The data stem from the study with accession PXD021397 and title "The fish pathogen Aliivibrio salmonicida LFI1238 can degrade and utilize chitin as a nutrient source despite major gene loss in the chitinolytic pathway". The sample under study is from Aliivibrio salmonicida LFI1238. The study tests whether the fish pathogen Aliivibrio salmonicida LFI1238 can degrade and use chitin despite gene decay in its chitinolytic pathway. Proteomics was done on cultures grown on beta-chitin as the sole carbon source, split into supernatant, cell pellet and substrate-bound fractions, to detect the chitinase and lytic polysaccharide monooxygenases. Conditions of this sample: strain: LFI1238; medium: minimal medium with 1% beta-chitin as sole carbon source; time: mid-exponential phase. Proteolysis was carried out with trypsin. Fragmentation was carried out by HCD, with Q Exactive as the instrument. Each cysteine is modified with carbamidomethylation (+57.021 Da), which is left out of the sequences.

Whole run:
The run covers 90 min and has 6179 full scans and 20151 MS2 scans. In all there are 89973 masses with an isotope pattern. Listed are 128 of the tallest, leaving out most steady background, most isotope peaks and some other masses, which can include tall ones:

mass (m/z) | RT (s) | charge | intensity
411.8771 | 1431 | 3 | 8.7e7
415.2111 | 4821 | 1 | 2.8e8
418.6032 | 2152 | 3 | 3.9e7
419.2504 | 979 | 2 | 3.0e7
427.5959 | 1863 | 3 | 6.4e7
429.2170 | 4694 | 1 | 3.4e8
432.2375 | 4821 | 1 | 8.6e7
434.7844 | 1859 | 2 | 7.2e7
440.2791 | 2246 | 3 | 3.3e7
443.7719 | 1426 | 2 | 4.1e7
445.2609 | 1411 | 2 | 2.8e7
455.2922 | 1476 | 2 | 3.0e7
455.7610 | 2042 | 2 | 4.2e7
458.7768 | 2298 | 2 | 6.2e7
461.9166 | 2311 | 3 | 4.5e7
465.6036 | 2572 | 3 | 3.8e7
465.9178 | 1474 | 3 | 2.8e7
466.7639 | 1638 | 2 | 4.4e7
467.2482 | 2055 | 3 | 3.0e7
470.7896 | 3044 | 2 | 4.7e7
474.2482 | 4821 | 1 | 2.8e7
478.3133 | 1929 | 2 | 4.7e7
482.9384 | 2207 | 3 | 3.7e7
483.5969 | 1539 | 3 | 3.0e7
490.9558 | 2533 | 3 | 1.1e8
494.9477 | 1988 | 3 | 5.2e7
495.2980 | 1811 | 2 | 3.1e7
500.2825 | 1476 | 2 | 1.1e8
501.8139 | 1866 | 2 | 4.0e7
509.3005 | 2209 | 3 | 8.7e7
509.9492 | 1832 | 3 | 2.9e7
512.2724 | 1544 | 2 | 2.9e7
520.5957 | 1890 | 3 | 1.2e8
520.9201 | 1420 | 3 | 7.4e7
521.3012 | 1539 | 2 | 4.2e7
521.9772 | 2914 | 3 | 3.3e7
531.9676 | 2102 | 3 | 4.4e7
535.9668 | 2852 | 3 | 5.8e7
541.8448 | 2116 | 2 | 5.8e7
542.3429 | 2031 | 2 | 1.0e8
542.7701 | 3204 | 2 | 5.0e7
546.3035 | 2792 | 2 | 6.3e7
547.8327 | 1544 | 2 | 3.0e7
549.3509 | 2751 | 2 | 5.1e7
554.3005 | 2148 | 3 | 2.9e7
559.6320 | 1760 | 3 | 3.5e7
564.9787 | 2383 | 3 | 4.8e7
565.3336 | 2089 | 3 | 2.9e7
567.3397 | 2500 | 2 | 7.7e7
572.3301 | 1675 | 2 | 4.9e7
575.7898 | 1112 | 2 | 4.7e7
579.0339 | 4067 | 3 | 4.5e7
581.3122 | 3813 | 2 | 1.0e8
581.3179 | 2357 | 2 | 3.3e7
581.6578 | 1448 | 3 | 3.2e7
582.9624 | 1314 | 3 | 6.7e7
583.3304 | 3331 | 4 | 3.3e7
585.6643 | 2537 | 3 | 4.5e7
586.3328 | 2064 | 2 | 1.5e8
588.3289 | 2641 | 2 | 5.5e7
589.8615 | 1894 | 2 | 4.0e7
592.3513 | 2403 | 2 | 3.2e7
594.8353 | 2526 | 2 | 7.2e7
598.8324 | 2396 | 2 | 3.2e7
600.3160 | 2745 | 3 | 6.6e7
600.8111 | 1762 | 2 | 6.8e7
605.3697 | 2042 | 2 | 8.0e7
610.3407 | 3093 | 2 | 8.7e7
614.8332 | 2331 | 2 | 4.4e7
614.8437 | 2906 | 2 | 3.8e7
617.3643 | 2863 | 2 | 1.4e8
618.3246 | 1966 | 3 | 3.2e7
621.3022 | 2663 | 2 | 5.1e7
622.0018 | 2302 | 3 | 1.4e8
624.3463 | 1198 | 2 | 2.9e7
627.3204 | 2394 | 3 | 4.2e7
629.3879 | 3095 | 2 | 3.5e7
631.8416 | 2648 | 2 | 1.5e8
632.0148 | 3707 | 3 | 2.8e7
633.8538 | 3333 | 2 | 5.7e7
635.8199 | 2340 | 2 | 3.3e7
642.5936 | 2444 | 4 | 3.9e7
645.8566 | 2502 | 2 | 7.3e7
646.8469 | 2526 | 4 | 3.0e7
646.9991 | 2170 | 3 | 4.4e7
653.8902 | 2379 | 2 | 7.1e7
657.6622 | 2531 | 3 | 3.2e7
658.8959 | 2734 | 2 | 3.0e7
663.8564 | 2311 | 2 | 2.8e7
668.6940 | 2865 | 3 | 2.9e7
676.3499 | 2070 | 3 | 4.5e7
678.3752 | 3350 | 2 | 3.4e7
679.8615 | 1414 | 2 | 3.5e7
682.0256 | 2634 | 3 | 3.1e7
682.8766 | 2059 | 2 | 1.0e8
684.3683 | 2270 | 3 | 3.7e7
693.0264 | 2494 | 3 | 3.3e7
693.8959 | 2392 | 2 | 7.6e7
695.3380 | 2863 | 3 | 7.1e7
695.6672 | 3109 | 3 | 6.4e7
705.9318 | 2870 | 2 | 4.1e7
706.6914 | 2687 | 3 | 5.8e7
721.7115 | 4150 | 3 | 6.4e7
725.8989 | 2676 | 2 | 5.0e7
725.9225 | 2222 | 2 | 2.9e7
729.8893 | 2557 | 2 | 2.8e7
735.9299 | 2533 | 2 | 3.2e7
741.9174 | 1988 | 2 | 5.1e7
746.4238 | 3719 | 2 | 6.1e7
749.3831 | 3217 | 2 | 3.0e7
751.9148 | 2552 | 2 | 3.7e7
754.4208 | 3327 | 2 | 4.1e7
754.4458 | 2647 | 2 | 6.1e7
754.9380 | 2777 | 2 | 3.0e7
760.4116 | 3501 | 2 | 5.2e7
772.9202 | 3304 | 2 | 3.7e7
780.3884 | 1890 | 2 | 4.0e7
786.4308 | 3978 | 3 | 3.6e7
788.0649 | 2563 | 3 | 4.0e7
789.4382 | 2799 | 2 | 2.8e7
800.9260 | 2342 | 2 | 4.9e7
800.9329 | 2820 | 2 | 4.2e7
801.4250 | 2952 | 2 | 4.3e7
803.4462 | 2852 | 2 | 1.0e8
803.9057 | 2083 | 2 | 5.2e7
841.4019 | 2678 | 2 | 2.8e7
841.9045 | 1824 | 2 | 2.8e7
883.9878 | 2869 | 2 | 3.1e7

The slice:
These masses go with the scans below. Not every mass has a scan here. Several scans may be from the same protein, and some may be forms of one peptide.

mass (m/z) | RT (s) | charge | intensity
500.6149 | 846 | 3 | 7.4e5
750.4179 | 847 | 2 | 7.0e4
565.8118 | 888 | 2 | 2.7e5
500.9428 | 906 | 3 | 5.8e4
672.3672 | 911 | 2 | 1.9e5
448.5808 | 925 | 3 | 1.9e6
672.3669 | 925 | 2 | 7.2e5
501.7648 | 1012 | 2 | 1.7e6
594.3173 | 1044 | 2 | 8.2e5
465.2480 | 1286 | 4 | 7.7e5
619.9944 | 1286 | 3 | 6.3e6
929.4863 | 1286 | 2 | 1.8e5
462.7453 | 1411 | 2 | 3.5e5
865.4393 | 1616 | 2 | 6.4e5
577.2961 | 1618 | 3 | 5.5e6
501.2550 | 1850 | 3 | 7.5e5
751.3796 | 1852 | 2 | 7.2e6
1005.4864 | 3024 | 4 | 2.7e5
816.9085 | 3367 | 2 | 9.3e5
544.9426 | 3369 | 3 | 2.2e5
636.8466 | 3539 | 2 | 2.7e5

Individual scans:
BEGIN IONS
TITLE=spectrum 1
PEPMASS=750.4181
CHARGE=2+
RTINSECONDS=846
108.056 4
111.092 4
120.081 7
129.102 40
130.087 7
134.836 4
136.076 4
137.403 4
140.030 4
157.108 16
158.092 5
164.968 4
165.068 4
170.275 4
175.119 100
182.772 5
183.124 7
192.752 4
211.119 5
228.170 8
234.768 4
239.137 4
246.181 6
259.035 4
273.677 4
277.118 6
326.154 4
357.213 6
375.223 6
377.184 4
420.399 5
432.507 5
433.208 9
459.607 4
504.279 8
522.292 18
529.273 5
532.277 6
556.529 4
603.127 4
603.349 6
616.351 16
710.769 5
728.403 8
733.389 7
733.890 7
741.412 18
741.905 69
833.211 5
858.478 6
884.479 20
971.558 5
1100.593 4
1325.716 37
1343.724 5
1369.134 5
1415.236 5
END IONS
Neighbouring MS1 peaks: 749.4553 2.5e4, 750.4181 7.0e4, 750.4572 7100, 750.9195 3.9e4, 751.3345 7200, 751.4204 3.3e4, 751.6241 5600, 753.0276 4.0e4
Ions assigned: 175.119: y1 +R, 616.351: y5, 858.478: y7 +IE, 971.558: y8 +I, 1100.593: y9 +E, 1343.724: y12 +AAT, 529.273: b5, 884.479: b8 +IIE, 1325.716: b12, 157.108: y1-H2O, 158.092: y1-NH3, 211.119: b2-NH3, 741.412: parent-H2O(2+), 741.905: parent-NH3(2+)
Plausible peptides: {"RAATEIIEQANKR": "high, 99%"}

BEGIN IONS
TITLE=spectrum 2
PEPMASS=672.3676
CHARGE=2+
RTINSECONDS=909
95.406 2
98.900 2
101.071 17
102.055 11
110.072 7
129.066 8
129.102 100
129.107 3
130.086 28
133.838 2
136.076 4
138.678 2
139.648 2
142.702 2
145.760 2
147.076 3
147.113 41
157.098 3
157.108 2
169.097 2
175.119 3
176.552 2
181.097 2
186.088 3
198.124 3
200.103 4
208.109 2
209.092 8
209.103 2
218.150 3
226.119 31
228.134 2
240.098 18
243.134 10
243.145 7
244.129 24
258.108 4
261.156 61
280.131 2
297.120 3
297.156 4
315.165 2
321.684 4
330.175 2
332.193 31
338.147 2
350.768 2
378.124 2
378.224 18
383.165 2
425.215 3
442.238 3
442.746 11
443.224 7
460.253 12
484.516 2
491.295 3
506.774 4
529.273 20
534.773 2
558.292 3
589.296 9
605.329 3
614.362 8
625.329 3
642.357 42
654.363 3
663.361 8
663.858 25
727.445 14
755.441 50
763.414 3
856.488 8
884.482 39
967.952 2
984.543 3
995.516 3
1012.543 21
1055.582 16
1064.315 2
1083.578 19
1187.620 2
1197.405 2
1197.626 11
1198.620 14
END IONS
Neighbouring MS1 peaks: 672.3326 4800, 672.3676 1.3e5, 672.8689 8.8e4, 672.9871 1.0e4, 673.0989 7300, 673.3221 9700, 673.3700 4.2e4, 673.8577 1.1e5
Against scan 1, the neutral mass is about 156.10 Da lighter. The peaks in common include scan 1's b5 and b8. Shifted by that mass: scan 1's y5 to 460.253 (y4 here), y12 to 1187.620 (y11 here).
Ions assigned: 147.113: y1 +K, 261.156: y2 +N, 332.193: y3 +A, 460.253: y4 +Q, 589.296: y5 +E, 1187.620: y11, 529.273: b5, 642.357: b6 +I, 321.684: b6(2+), 755.441: b7 +I, 378.224: b7(2+), 884.482: b8 +E, 442.746: b8(2+), 1012.543: b9 +Q, 506.774: b9(2+), 1083.578: b10 +A, 1197.626: b11 +N, 129.102: y1-H2O, 130.086: y1-NH3, 243.145: y2-H2O, 244.129: y2-NH3, 315.165: y3-NH3, 442.238: y4-H2O, 443.224: y4-NH3, 625.329: b6-NH3, 995.516: b9-NH3, 614.362: a6, 727.445: a7, 856.488: a8, 984.543: a9, 1055.582: a10, 663.361: parent-H2O(2+), 663.858: parent-NH3(2+), 186.088: int. AN, 200.103: int. QA, 240.098: int. EQ-H2O, 243.134: int. EI, 258.108: int. EQ, 101.071: imm. Q, 102.055: imm. E, 1198.620: b11+i
Plausible peptides: {"RAATEIIEQANK": "high, 99%"}

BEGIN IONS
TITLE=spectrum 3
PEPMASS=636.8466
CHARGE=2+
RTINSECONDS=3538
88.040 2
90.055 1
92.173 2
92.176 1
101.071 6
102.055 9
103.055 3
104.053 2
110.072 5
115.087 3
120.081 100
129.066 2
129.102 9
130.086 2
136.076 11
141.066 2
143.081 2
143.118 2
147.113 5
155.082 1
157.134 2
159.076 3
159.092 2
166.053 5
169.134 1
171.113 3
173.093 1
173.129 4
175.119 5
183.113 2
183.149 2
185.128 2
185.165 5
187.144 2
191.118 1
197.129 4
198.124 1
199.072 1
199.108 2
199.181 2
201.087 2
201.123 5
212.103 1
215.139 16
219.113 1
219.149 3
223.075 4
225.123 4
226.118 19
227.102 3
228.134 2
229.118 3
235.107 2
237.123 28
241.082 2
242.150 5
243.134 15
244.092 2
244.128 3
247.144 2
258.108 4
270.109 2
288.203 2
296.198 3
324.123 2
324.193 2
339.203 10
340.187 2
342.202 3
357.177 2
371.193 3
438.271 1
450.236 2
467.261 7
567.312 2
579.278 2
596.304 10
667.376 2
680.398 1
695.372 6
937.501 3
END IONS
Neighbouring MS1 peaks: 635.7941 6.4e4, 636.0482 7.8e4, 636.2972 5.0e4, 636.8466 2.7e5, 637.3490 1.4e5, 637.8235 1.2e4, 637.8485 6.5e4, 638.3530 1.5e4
Ions assigned: no ion series assigned
Plausible peptides: not identified

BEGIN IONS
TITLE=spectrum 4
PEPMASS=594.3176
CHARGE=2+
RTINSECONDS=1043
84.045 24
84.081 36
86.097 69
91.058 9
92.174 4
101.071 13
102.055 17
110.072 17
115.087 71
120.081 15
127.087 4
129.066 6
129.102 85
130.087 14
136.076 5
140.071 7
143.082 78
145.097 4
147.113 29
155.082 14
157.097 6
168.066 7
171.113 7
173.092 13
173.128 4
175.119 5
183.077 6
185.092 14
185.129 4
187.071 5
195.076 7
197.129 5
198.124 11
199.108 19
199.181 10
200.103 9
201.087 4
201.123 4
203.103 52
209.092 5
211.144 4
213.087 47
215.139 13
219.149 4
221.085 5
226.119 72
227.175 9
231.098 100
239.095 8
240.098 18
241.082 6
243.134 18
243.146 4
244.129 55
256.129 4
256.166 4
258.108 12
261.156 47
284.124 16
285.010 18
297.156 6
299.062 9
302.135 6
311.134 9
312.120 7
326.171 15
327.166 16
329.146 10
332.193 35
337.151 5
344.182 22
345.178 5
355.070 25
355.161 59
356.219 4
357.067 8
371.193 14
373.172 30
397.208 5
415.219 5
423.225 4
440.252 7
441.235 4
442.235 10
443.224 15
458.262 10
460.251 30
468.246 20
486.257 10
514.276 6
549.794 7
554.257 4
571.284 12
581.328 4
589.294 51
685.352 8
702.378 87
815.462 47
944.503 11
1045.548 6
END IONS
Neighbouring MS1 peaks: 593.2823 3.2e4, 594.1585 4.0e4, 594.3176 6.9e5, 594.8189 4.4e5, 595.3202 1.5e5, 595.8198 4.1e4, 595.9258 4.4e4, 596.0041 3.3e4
Against scan 2, this peptide measures about 156.10 Da lighter. The peaks in common include scan 2's y1, y2, y3, y4 and y5. Moved by the same mass: scan 2's b5 to 373.172 (b4 here), b6 to 486.257 (b5 here).
Ions assigned: 147.113: y1 +K, 261.156: y2 +N, 332.193: y3 +A, 460.251: y4 +Q, 589.294: y5 +E, 702.378: y6 +I, 815.462: y7 +I, 944.503: y8 +E, 1045.548: y9 +T, 143.082: b2 +AA, 244.129: b3 +T, 373.172: b4 +E, 486.257: b5 +I, 129.102: y1-H2O, 130.087: y1-NH3, 243.146: y2-H2O, 443.224: y4-NH3, 571.284: y5-H2O, 685.352: y6-NH3, 514.276: y9-H2O(2+), 549.794: y10-H2O(2+), 226.119: b3-H2O, 355.161: b4-H2O, 468.246: b5-H2O, 581.328: b6-H2O, 115.087: a2, 345.178: a4, 458.262: a5, 145.097: int. AT-CO, 155.082: int. AT-H2O, 173.092: int. AT, 199.181: int. II-CO, 200.103: int. QA, 203.103: int. TE-CO, 213.087: int. TE-H2O, 215.139: int. EI-CO, 227.175: int. II, 231.098: int. TE, 240.098: int. EQ-H2O, 243.134: int. EI, 258.108: int. EQ, 284.124: int. ATE-H2O, 302.135: int. ATE, 311.134: int. EQA-H2O, 326.171: int. TEI-H2O, 329.146: int. EQA, 344.182: int. TEI, 356.219: int. EII, 371.193: int. IEQ, 415.219: int. ATEI, 84.045: imm. E-H2O, 84.081: imm. K-NH3, 86.097: imm. L/I, 101.071: imm. Q, 102.055: imm. E
Plausible peptides: {"AATEIIEQANK": "high, 99%"}

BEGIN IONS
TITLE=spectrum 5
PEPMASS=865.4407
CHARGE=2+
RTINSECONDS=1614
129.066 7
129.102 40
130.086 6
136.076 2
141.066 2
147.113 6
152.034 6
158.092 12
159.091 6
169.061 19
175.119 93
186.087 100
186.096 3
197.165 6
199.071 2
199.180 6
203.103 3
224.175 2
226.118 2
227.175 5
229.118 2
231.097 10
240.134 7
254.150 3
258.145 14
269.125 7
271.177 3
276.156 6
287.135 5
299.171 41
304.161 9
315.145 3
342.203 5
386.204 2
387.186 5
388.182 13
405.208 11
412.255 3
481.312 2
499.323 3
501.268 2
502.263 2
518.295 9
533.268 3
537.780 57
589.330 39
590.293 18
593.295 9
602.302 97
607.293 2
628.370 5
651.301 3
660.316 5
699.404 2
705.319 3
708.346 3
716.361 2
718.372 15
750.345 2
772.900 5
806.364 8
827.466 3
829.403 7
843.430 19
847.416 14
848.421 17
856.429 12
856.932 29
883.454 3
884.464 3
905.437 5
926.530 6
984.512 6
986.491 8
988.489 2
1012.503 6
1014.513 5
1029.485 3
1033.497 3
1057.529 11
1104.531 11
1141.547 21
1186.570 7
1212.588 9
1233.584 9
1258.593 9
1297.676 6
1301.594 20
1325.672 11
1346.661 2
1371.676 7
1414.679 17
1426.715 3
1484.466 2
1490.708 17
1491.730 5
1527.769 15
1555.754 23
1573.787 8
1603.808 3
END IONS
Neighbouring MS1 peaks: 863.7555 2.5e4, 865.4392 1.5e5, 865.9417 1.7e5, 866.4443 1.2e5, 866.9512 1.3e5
Ions assigned: 175.119: y1 +R, 304.161: y2 +E, 405.208: y3 +T, 518.295: y4 +L, 589.330: y5 +A, 718.372: y6 +E, 847.416: y7 +E, 502.263: y8(2+) +R, 537.780: y9(2+) +A, 602.302: y10(2+) +E, 716.361: y12(2+) +LD, 772.900: y13(2+) +I, 186.087: b2 +GQ, 299.171: b3 +I, 412.255: b4 +L, 1012.503: b9, 1141.547: b10 +E, 1212.588: b11 +A, 1325.672: b12 +L, 1426.715: b13 +T, 1555.754: b14 +E, 287.135: y2-NH3, 388.182: y3-NH3, 501.268: y4-NH3, 829.403: y7-H2O, 986.491: y8-NH3, 1057.529: y9-NH3, 1186.570: y10-NH3, 593.295: y10-H2O(2+), 1301.594: y11-NH3, 651.301: y11-NH3(2+), 1414.679: y12-NH3, 1527.769: y13-NH3, 169.061: b2-NH3, 158.092: a2, 271.177: a3, 984.512: a9, 1297.676: a12, 856.429: parent-H2O(2+), 856.932: parent-NH3(2+), 199.180: int. IL-CO, 203.103: int. TE-CO, 227.175: int. IL, 229.118: int. LD, 231.097: int. TE, 342.203: int. ILD
Plausible peptides: {"GQILDEAREEALTER": "high, 99%"}

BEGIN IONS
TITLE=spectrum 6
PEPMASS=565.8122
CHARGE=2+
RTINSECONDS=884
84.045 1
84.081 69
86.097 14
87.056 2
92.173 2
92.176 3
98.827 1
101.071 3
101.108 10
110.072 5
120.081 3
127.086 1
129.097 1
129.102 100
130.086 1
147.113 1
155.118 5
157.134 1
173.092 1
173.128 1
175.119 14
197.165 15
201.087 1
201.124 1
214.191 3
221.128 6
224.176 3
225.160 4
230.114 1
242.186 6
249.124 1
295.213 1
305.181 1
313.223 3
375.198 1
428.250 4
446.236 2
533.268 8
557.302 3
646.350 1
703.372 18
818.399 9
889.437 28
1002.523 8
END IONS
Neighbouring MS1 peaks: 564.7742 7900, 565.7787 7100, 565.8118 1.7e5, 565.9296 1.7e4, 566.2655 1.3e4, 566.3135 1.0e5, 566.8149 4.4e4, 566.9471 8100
Ions assigned: 175.119: y1 +R, 375.198: y3 +AE, 446.236: y4 +A, 533.268: y5 +S, 646.350: y6 +L, 703.372: y7 +G, 818.399: y8 +D, 889.437: y9 +A, 1002.523: y10 +I, 242.186: b2 +KI, 313.223: b3 +A, 428.250: b4 +D, 224.176: b2-H2O, 225.160: b2-NH3, 295.213: b3-H2O, 101.108: a1, 214.191: a2, 557.302: parent-NH3(2+), 230.114: int. SAA, 84.045: imm. E-H2O, 84.081: imm. K-NH3, 86.097: imm. L/I
Plausible peptides: {"KIADGLSAAER": "high, 99%"}

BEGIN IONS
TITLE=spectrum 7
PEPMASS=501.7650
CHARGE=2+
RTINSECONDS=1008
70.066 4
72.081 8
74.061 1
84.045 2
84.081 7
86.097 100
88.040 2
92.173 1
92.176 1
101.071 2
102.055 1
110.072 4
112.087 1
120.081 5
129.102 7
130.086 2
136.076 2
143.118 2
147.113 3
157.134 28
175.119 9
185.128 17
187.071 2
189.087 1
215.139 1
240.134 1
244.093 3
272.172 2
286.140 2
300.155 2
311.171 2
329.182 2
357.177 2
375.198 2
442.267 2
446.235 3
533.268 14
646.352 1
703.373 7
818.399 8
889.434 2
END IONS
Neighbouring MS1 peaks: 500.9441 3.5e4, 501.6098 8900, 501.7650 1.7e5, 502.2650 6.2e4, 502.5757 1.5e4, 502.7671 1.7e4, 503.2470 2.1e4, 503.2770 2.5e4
Against scan 6, this peptide measures about 128.09 Da lighter. The peaks in common include that scan's y1, y3, y4, y5, y6, y7, y8 and y9. Moved by the same mass: scan 6's b3 to 185.128 (b2 here), b4 to 300.155 (b3 here).
Ions assigned: 175.119: y1 +R, 375.198: y3 +AE, 446.235: y4 +A, 533.268: y5 +S, 646.352: y6 +L, 703.373: y7 +G, 818.399: y8 +D, 889.434: y9 +A, 185.128: b2 +IA, 300.155: b3 +D, 357.177: b4 +G, 157.134: a2, 329.182: a4, 187.071: int. AD, 244.093: int. ADG, 286.140: int. DGL, 84.045: imm. E-H2O, 86.097: imm. L/I, 88.040: imm. D, 102.055: imm. E, 112.087: imm. R-NH3
Plausible peptides: {"IADGLSAAER": "high, 99%"}

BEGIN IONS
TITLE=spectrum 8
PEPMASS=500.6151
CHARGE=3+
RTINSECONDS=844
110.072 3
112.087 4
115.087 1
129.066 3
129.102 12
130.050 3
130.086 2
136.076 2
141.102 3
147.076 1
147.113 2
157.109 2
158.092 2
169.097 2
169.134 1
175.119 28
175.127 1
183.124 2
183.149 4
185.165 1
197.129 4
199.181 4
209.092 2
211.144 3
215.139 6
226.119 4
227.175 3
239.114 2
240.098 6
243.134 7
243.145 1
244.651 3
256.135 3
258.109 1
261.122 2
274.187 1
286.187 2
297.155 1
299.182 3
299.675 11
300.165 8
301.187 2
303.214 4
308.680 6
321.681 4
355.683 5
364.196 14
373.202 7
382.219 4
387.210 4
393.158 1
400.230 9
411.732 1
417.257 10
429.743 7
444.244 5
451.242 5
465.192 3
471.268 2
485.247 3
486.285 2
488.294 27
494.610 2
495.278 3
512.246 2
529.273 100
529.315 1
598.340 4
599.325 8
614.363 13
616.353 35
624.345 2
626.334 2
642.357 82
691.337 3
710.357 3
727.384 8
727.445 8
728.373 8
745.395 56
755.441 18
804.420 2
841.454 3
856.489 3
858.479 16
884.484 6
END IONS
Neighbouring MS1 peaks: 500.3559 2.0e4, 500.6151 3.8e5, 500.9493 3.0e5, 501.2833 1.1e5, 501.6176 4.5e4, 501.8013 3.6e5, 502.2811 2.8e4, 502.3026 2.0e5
Same neutral mass as scan 1, in a different charge state and at about the same time. Recurring here: scan 1's b5, b8, y1, y5 and y7.
Ions assigned: 175.119: y1 +R, 303.214: y2 +K, 417.257: y3 +N, 488.294: y4 +A, 244.651: y4(2+), 616.353: y5 +Q, 308.680: y5(2+), 745.395: y6 +E, 373.202: y6(2+), 858.479: y7 +I, 429.743: y7(2+), 486.285: y8(2+) +I, 299.182: b3 +RAA, 400.230: b4 +T, 529.273: b5 +E, 642.357: b6 +I, 321.681: b6(2+), 755.441: b7 +I, 884.484: b8 +E, 157.109: y1-H2O, 158.092: y1-NH3, 286.187: y2-NH3, 471.268: y4-NH3, 300.165: y5-NH3(2+), 727.384: y6-H2O, 728.373: y6-NH3, 364.196: y6-H2O(2+), 841.454: y7-NH3, 382.219: b4-H2O, 512.246: b5-NH3, 256.135: b5-H2O(2+), 624.345: b6-H2O, 614.363: a6, 727.445: a7, 856.489: a8, 494.610: parent-H2O(3+), 199.181: int. II-CO, 215.139: int. EI-CO, 227.175: int. II, 240.098: int. EQ-H2O, 243.134: int. EI, 243.145: int. NK, 258.109: int. EQ, 112.087: imm. R-NH3
Plausible peptides: {"RAATEIIEQANKR": "high, 99%"}

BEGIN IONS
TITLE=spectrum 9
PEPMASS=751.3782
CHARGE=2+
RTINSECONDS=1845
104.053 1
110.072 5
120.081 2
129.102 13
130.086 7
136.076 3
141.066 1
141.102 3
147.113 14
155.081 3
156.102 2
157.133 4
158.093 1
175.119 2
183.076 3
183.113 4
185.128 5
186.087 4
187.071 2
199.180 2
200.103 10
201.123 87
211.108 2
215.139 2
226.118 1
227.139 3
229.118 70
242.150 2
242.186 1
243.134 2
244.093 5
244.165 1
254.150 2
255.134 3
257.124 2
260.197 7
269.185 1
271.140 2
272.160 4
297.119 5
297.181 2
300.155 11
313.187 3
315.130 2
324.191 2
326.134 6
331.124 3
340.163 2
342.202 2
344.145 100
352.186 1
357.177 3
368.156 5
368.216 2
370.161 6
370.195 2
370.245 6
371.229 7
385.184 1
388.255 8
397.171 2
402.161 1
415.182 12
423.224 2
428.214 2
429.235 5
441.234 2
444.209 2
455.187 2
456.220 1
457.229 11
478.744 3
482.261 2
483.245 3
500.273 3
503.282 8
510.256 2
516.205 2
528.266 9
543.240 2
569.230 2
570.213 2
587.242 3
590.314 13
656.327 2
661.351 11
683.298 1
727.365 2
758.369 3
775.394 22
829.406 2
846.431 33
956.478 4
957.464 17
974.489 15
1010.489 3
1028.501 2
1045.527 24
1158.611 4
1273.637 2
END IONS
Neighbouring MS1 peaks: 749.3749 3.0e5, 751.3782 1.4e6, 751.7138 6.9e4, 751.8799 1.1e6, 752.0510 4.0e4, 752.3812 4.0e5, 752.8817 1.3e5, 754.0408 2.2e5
Ions assigned: 147.113: y1 +K, 260.197: y2 +L, 388.255: y3 +Q, 503.282: y4 +D, 590.314: y5 +S, 661.351: y6 +A, 775.394: y7 +N, 846.431: y8 +A, 974.489: y9 +Q, 1045.527: y10 +A, 1158.611: y11 +L, 1273.637: y12 +D, 229.118: b2 +DL, 344.145: b3 +D, 457.229: b4 +L, 528.266: b5 +A, 656.327: b6 +Q, 727.365: b7 +A, 129.102: y1-H2O, 130.086: y1-NH3, 242.186: y2-H2O, 370.245: y3-H2O, 371.229: y3-NH3, 758.369: y7-NH3, 829.406: y8-NH3, 956.478: y9-H2O, 957.464: y9-NH3, 478.744: y9-H2O(2+), 1028.501: y10-NH3, 211.108: b2-H2O, 326.134: b3-H2O, 510.256: b5-H2O, 201.123: a2, 429.235: a4, 500.273: a5, 157.133: int. LA-CO, 158.093: int. AN-CO, 185.128: int. LA, 186.087: int. AN, 200.103: int. AQ, 242.150: int. QL, 244.093: int. DQ, 257.124: int. ANA, 271.140: int. AQA, 300.155: int. DLA, 313.187: int. LAQ, 331.124: int. SDQ, 342.202: int. LDL, 357.177: int. DQL, 385.184: int. AQAN, 402.161: int. ASDQ, 428.214: int. DLAQ, 444.209: int. SDQL
Plausible peptides: {"DLDLAQANASDQLK": "high, 99%"}

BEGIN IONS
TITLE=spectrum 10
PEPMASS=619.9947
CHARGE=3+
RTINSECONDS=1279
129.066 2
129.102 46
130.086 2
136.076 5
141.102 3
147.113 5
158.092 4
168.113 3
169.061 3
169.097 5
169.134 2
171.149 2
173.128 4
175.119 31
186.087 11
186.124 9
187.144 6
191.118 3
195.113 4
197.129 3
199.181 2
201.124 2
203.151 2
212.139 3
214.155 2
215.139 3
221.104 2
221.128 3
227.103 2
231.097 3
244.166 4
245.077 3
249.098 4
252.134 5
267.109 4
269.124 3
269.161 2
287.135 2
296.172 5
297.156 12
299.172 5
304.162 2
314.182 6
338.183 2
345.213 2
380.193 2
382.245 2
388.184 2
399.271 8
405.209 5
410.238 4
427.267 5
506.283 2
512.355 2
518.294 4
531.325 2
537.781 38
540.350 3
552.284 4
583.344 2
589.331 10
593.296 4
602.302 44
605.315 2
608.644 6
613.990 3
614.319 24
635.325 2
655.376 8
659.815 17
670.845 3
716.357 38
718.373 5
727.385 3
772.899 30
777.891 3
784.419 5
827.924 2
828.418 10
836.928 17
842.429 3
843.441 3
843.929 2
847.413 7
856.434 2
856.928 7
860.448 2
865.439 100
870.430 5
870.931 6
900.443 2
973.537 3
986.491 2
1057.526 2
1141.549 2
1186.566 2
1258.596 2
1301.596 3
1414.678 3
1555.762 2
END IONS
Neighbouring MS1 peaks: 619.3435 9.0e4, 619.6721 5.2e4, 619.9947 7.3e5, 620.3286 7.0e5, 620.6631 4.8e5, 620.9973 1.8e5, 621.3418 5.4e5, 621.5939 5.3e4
Against scan 5, the neutral mass is about 128.10 Da heavier. Shared peaks include that scan's y4, y5, y6, y7, y9(2+), y10(2+), y12(2+) and y13(2+). Moved by the same mass: that scan's b2 to 314.182 (b3 here), b3 to 427.267 (b4 here), b4 to 540.350 (b5 here).
Ions assigned: 175.119: y1 +R, 304.162: y2 +E, 405.209: y3 +T, 518.294: y4 +L, 589.331: y5 +A, 718.373: y6 +E, 847.413: y7 +E, 537.781: y9(2+) +AR, 602.302: y10(2+) +E, 659.815: y11(2+) +D, 716.357: y12(2+) +L, 772.899: y13(2+) +I, 836.928: y14(2+) +Q, 865.439: y15(2+) +G, 186.124: b2 +KG, 314.182: b3 +Q, 427.267: b4 +I, 540.350: b5 +L, 655.376: b6 +D, 784.419: b7 +E, 506.283: b9(2+) +AR, 635.325: b11(2+) +EE, 670.845: b12(2+) +A, 727.385: b13(2+) +L, 842.429: b15(2+) +TE, 158.092: y1-NH3, 287.135: y2-NH3, 388.184: y3-NH3, 986.491: y8-NH3, 1057.526: y9-NH3, 1186.566: y10-NH3, 593.296: y10-H2O(2+), 1301.596: y11-NH3, 1414.678: y12-NH3, 827.924: y14-H2O(2+), 828.418: y14-NH3(2+), 856.434: y15-H2O(2+), 856.928: y15-NH3(2+), 168.113: b2-H2O, 169.097: b2-NH3, 296.172: b3-H2O, 297.156: b3-NH3, 410.238: b4-NH3, 399.271: a4, 512.355: a5, 613.990: parent-H2O(3+), 614.319: parent-NH3(3+), 186.087: int. GQ, 187.144: int. LT-CO, 197.129: int. LT-H2O, 215.139: int. LT, 231.097: int. TE, 245.077: int. DE, 299.172: int. GQI
Plausible peptides: {"KGQILDEAREEALTER": "high, 99%"}

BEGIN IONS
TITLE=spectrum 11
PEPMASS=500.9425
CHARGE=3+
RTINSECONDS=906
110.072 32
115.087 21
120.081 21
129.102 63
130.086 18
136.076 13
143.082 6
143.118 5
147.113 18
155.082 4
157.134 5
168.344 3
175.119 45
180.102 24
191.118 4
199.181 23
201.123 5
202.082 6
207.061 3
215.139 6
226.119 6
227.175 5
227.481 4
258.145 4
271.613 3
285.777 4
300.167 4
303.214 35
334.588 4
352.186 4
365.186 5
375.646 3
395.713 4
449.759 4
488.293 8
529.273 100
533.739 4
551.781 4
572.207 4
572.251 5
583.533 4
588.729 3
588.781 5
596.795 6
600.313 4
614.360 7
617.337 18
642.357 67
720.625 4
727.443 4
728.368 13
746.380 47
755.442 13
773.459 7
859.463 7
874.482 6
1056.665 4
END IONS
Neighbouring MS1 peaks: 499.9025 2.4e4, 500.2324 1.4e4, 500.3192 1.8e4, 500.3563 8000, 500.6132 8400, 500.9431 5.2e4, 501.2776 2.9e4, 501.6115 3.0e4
Against scan 8, this peptide measures about 0.98 Da heavier. Recurring here: that scan's b5, b6, b7, y1 and y2. Moved by the same mass: scan 8's y5 to 617.337, y6 to 746.380, y7 to 859.463.
Ions assigned: 175.119: y1 +R, 303.214: y2 +K, 617.337: y5 +QAN(+0.98), 746.380: y6 +E, 859.463: y7 +I, 529.273: b5, 642.357: b6 +I, 755.442: b7 +I, 600.313: y5-NH3, 728.368: y6-H2O, 614.360: a6, 727.443: a7, 115.087: int. AA-CO, 143.082: int. AA, 199.181: int. II-CO, 227.175: int. II
Plausible peptides: {"RAATEIIEQAN(+0.98)KR": "medium, 65%", "RAATEIIEQ(+0.98)ANKR": "very low, 30%"}
Localization is not certain.

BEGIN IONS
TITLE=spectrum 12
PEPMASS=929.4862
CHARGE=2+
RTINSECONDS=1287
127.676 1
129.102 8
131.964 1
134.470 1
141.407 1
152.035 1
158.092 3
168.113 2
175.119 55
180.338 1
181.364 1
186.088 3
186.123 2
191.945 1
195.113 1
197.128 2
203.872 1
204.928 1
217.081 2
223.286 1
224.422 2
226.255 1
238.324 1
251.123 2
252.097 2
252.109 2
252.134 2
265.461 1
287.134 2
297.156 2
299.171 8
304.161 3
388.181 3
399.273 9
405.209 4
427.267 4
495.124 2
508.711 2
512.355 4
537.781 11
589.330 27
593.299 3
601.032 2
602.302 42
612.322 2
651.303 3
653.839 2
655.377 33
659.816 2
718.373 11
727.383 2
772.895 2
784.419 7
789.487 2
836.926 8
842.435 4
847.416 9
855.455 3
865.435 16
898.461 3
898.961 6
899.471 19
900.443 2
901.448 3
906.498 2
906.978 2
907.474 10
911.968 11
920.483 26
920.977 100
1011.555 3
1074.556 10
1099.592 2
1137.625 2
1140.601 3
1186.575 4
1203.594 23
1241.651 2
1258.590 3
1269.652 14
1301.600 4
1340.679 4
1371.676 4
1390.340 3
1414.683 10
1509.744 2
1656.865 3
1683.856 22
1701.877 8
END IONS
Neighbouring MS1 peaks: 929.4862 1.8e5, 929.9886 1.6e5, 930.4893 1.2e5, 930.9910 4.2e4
The same neutral mass as scan 10, in a different charge state and at about the same time. Shared peaks include that scan's y6, y7, y9(2+), y10(2+), y11(2+), y13(2+), y14(2+) and y15(2+).
Ions assigned: 175.119: y1 +R, 304.161: y2 +E, 405.209: y3 +T, 589.330: y5 +AL, 718.373: y6 +E, 847.416: y7 +E, 1074.556: y9 +AR, 537.781: y9(2+), 1203.594: y10 +E, 602.302: y10(2+), 659.816: y11(2+) +D, 772.895: y13(2+) +IL, 836.926: y14(2+) +Q, 865.435: y15(2+) +G, 186.123: b2 +KG, 427.267: b4 +QI, 655.377: b6 +LD, 784.419: b7 +E, 855.455: b8 +A, 1011.555: b9 +R, 1140.601: b10 +E, 1269.652: b11 +E, 1340.679: b12 +A, 727.383: b13(2+) +L, 1683.856: b15 +TE, 842.435: b15(2+), 158.092: y1-NH3, 287.134: y2-NH3, 388.181: y3-NH3, 1186.575: y10-NH3, 593.299: y10-H2O(2+), 1301.600: y11-NH3, 651.303: y11-NH3(2+), 1414.683: y12-NH3, 168.113: b2-H2O, 297.156: b3-NH3, 399.273: a4, 1241.651: a11, 920.483: parent-H2O(2+), 920.977: parent-NH3(2+), 186.088: int. GQ, 299.171: int. GQI
Plausible peptides: {"KGQILDEAREEALTER": "high, 99%"}

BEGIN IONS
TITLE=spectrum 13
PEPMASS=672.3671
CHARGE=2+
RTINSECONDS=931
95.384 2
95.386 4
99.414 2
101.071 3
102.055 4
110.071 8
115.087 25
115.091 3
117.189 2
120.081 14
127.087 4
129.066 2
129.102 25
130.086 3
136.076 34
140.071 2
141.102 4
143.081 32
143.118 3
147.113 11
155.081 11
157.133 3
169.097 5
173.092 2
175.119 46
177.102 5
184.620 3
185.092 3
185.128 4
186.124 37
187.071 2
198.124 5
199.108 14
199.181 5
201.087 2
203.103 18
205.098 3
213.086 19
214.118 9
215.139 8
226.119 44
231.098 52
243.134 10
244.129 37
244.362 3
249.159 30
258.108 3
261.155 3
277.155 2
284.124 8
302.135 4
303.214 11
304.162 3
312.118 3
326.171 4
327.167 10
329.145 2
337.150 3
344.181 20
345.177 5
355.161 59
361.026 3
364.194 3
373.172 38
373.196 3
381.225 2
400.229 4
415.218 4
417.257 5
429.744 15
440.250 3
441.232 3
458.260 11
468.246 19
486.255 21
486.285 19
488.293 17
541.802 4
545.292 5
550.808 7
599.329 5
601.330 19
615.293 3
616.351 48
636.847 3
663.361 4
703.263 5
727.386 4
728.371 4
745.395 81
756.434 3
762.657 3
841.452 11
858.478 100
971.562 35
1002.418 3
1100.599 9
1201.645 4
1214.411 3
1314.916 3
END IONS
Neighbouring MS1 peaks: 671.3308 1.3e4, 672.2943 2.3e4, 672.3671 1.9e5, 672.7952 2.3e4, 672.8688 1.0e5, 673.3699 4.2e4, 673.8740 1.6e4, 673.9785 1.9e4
Relative to scan 4, this peptide measures about 156.10 Da heavier. Shared peaks include that scan's b2, b3, b4 and b5. Shifted by that mass: scan 4's y1 to 303.214 (y2 here), y2 to 417.257 (y3 here), y3 to 488.293 (y4 here), y4 to 616.351 (y5 here), y5 to 745.395 (y6 here).
Ions assigned: 175.119: y1 +R, 303.214: y2 +K, 417.257: y3 +N, 488.293: y4 +A, 616.351: y5 +Q, 745.395: y6 +E, 858.478: y7 +I, 429.744: y7(2+), 971.562: y8 +I, 486.285: y8(2+), 1100.599: y9 +E, 550.808: y9(2+), 1201.645: y10 +T, 601.330: y10(2+), 636.847: y11(2+) +A, 143.081: b2 +AA, 244.129: b3 +T, 373.172: b4 +E, 486.255: b5 +I, 400.229: y3-NH3, 727.386: y6-H2O, 364.194: y6-H2O(2+), 841.452: y7-NH3, 541.802: y9-H2O(2+), 226.119: b3-H2O, 355.161: b4-H2O, 468.246: b5-H2O, 115.087: a2, 345.177: a4, 458.260: a5, 663.361: parent-H2O(2+), 155.081: int. AT-H2O, 173.092: int. AT, 203.103: int. TE-CO, 213.086: int. TE-H2O, 215.139: int. EI-CO, 231.098: int. TE, 243.134: int. EI, 258.108: int. EQ, 284.124: int. ATE-H2O, 302.135: int. ATE, 326.171: int. TEI-H2O, 329.145: int. EQA, 344.181: int. TEI, 415.218: int. ATEI, 101.071: imm. Q, 102.055: imm. E
Plausible peptides: {"AATEIIEQANKR": "high, 99%"}

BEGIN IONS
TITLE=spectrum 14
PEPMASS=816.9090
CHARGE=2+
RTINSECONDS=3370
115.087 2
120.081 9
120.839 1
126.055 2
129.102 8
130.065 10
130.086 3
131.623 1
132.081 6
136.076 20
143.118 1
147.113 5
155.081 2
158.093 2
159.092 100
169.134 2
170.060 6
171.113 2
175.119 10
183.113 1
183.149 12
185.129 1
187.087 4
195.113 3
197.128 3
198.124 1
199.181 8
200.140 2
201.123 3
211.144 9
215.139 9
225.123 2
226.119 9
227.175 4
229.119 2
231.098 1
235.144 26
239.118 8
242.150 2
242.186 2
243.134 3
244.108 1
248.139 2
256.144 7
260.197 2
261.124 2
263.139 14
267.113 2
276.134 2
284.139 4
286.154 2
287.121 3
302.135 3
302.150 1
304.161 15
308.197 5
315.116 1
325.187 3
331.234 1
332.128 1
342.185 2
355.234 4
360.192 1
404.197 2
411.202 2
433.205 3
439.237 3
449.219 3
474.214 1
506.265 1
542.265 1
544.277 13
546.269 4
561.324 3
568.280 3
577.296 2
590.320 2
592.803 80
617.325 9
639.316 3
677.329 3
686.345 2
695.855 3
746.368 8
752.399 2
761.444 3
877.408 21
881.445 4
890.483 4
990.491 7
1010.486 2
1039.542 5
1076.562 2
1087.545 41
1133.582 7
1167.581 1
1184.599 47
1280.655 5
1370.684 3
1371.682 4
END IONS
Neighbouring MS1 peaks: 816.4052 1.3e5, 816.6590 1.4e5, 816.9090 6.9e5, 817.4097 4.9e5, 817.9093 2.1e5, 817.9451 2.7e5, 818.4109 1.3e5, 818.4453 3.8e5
Ions assigned: 175.119: y1 +R, 304.161: y2 +E, 433.205: y3 +E, 617.325: y5 +AI, 746.368: y6 +E, 877.408: y7 +M, 990.491: y8 +I, 544.277: y9(2+) +P, 1184.599: y10 +P, 592.803: y10(2+), 1370.684: y11 +W, 263.139: b2 +YV, 449.219: b3 +W, 546.269: b4 +P, 158.093: y1-NH3, 286.154: y2-H2O, 1167.581: y10-NH3, 677.329: y11-NH3(2+), 235.144: a2, 183.149: int. PI-CO, 185.129: int. AI, 195.113: int. PP, 211.144: int. PI, 215.139: int. IE-CO, 225.123: int. IE-H2O, 243.134: int. IE, 256.144: int. WP-CO, 284.139: int. WP, 308.197: int. PPI, 332.128: int. MEA, 342.185: int. PIM, 439.237: int. PPIM, 542.265: int. PIMEA, 568.280: int. PPIME, 639.316: int. PPIMEA, 136.076: imm. Y, 159.092: imm. W, 1371.682: y11+i
Plausible peptides: {"YVWPPIMEAIEER": "high, 99%"}

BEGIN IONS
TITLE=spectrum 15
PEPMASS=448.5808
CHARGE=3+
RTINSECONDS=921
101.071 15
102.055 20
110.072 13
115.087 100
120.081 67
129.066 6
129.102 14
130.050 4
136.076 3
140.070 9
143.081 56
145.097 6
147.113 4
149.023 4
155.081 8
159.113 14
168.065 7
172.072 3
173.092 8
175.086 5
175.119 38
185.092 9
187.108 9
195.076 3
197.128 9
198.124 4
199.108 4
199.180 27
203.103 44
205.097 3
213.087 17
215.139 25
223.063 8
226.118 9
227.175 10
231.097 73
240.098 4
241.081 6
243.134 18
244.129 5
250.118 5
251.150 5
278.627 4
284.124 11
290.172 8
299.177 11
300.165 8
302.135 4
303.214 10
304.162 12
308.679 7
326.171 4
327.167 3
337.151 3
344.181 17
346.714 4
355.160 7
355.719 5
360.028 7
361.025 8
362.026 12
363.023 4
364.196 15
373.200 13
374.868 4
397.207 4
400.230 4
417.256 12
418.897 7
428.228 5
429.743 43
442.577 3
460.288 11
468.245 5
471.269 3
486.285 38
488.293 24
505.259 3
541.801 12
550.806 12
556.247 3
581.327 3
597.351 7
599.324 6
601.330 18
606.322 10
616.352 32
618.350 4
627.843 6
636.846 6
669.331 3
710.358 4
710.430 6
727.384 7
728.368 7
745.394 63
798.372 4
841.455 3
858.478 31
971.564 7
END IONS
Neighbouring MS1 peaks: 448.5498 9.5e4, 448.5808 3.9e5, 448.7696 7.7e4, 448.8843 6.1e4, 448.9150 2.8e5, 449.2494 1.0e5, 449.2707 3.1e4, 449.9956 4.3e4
The same neutral mass as scan 13, in a different charge state and at about the same time. Shared peaks include scan 13's y6, y7, y7(2+), y8, y8(2+), y9(2+), y10(2+) and y11(2+).
Ions assigned: 175.119: y1 +R, 303.214: y2 +K, 417.256: y3 +N, 488.293: y4 +A, 616.352: y5 +Q, 308.679: y5(2+), 745.394: y6 +E, 373.200: y6(2+), 858.478: y7 +I, 429.743: y7(2+), 971.564: y8 +I, 486.285: y8(2+), 550.806: y9(2+) +E, 601.330: y10(2+) +T, 636.846: y11(2+) +A, 143.081: b2 +AA, 244.129: b3 +T, 400.230: y3-NH3, 471.269: y4-NH3, 599.324: y5-NH3, 300.165: y5-NH3(2+), 727.384: y6-H2O, 364.196: y6-H2O(2+), 841.455: y7-NH3, 541.801: y9-H2O(2+), 627.843: y11-H2O(2+), 226.118: b3-H2O, 355.160: b4-H2O, 468.245: b5-H2O, 581.327: b6-H2O, 115.087: a2, 442.577: parent-H2O(3+), 145.097: int. AT-CO, 155.081: int. AT-H2O, 173.092: int. AT, 199.180: int. II-CO, 203.103: int. TE-CO, 213.087: int. TE-H2O, 215.139: int. EI-CO, 227.175: int. II, 231.097: int. TE, 243.134: int. EI, 284.124: int. ATE-H2O, 302.135: int. ATE, 326.171: int. TEI-H2O, 344.181: int. TEI, 101.071: imm. Q, 102.055: imm. E
Plausible peptides: {"AATEIIEQANKR": "high, 99%"}

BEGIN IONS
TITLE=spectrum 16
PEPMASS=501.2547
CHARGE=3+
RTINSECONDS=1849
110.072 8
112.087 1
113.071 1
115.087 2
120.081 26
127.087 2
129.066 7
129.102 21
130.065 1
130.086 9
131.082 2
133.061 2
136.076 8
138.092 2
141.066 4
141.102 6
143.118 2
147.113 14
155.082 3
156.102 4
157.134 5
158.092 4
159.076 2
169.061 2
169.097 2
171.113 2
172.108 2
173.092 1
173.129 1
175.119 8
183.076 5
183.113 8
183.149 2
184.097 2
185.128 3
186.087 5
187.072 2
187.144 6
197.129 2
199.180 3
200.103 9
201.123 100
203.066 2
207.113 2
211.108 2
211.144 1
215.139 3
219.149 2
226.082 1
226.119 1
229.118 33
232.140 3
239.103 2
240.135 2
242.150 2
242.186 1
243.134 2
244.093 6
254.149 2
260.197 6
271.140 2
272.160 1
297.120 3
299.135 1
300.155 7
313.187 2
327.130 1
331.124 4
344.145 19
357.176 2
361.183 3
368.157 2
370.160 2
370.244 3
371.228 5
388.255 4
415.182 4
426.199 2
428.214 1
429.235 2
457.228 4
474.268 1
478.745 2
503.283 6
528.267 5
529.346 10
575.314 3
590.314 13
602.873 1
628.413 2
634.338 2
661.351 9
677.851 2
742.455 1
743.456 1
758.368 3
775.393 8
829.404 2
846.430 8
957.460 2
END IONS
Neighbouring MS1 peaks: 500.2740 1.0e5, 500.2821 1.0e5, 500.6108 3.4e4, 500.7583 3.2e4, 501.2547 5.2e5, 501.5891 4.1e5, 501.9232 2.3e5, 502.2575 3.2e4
The same neutral mass as scan 9, at another charge and at about the same time. Shared peaks include that scan's y1, y2, y3, y4, y5, y6, y7 and y8.
Ions assigned: 147.113: y1 +K, 260.197: y2 +L, 388.255: y3 +Q, 503.283: y4 +D, 590.314: y5 +S, 661.351: y6 +A, 775.393: y7 +N, 846.430: y8 +A, 229.118: b2 +DL, 344.145: b3 +D, 457.228: b4 +L, 528.267: b5 +A, 129.102: y1-H2O, 130.086: y1-NH3, 242.186: y2-H2O, 370.244: y3-H2O, 371.228: y3-NH3, 758.368: y7-NH3, 829.404: y8-NH3, 957.460: y9-NH3, 478.745: y9-H2O(2+), 211.108: b2-H2O, 201.123: a2, 429.235: a4, 131.082: int. AS-CO, 141.066: int. AS-H2O, 157.134: int. LA-CO, 158.092: int. AN-CO, 159.076: int. AS, 172.108: int. AQ-CO, 185.128: int. LA, 186.087: int. AN, 200.103: int. AQ, 203.066: int. SD, 242.150: int. QL, 244.093: int. DQ, 271.140: int. AQA, 300.155: int. DLA, 313.187: int. LAQ, 331.124: int. SDQ, 357.176: int. DQL, 428.214: int. DLAQ
Plausible peptides: {"DLDLAQANASDQLK": "high, 99%"}

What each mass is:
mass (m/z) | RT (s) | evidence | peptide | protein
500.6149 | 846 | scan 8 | RAATEIIEQANKR | atpF
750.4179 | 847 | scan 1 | RAATEIIEQANKR | atpF
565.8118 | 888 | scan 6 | KIADGLSAAER | atpF
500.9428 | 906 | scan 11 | RAATEIIEQAN(+0.98)KR (site uncertain) | atpF
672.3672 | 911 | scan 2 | RAATEIIEQANK | atpF
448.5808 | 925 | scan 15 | AATEIIEQANKR | atpF
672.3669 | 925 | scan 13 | AATEIIEQANKR | atpF
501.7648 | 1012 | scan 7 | IADGLSAAER | atpF
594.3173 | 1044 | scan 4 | AATEIIEQANK | atpF
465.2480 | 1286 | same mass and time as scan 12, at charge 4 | KGQILDEAREEALTER | atpF
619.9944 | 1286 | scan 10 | KGQILDEAREEALTER | atpF
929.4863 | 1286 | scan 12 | KGQILDEAREEALTER | atpF
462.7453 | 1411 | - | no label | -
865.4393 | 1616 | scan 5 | GQILDEAREEALTER | atpF
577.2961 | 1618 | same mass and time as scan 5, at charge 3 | GQILDEAREEALTER | atpF
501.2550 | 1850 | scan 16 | DLDLAQANASDQLK | atpF
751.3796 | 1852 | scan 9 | DLDLAQANASDQLK | atpF
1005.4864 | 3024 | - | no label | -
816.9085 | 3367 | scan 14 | YVWPPIMEAIEER | atpF
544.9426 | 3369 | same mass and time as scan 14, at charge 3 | YVWPPIMEAIEER | atpF
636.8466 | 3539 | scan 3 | no label | -

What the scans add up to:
- Scans 1, 2, 4, 5, 6, 7, 8, 9, 10, 11, 12, 13, 14, 15 and 16: 10 peptides of ATP synthase subunit b (atpF, B6EHU1). These scans cover residues 24-36, 39-49, 53-66 and 70-98 of its 156 residues.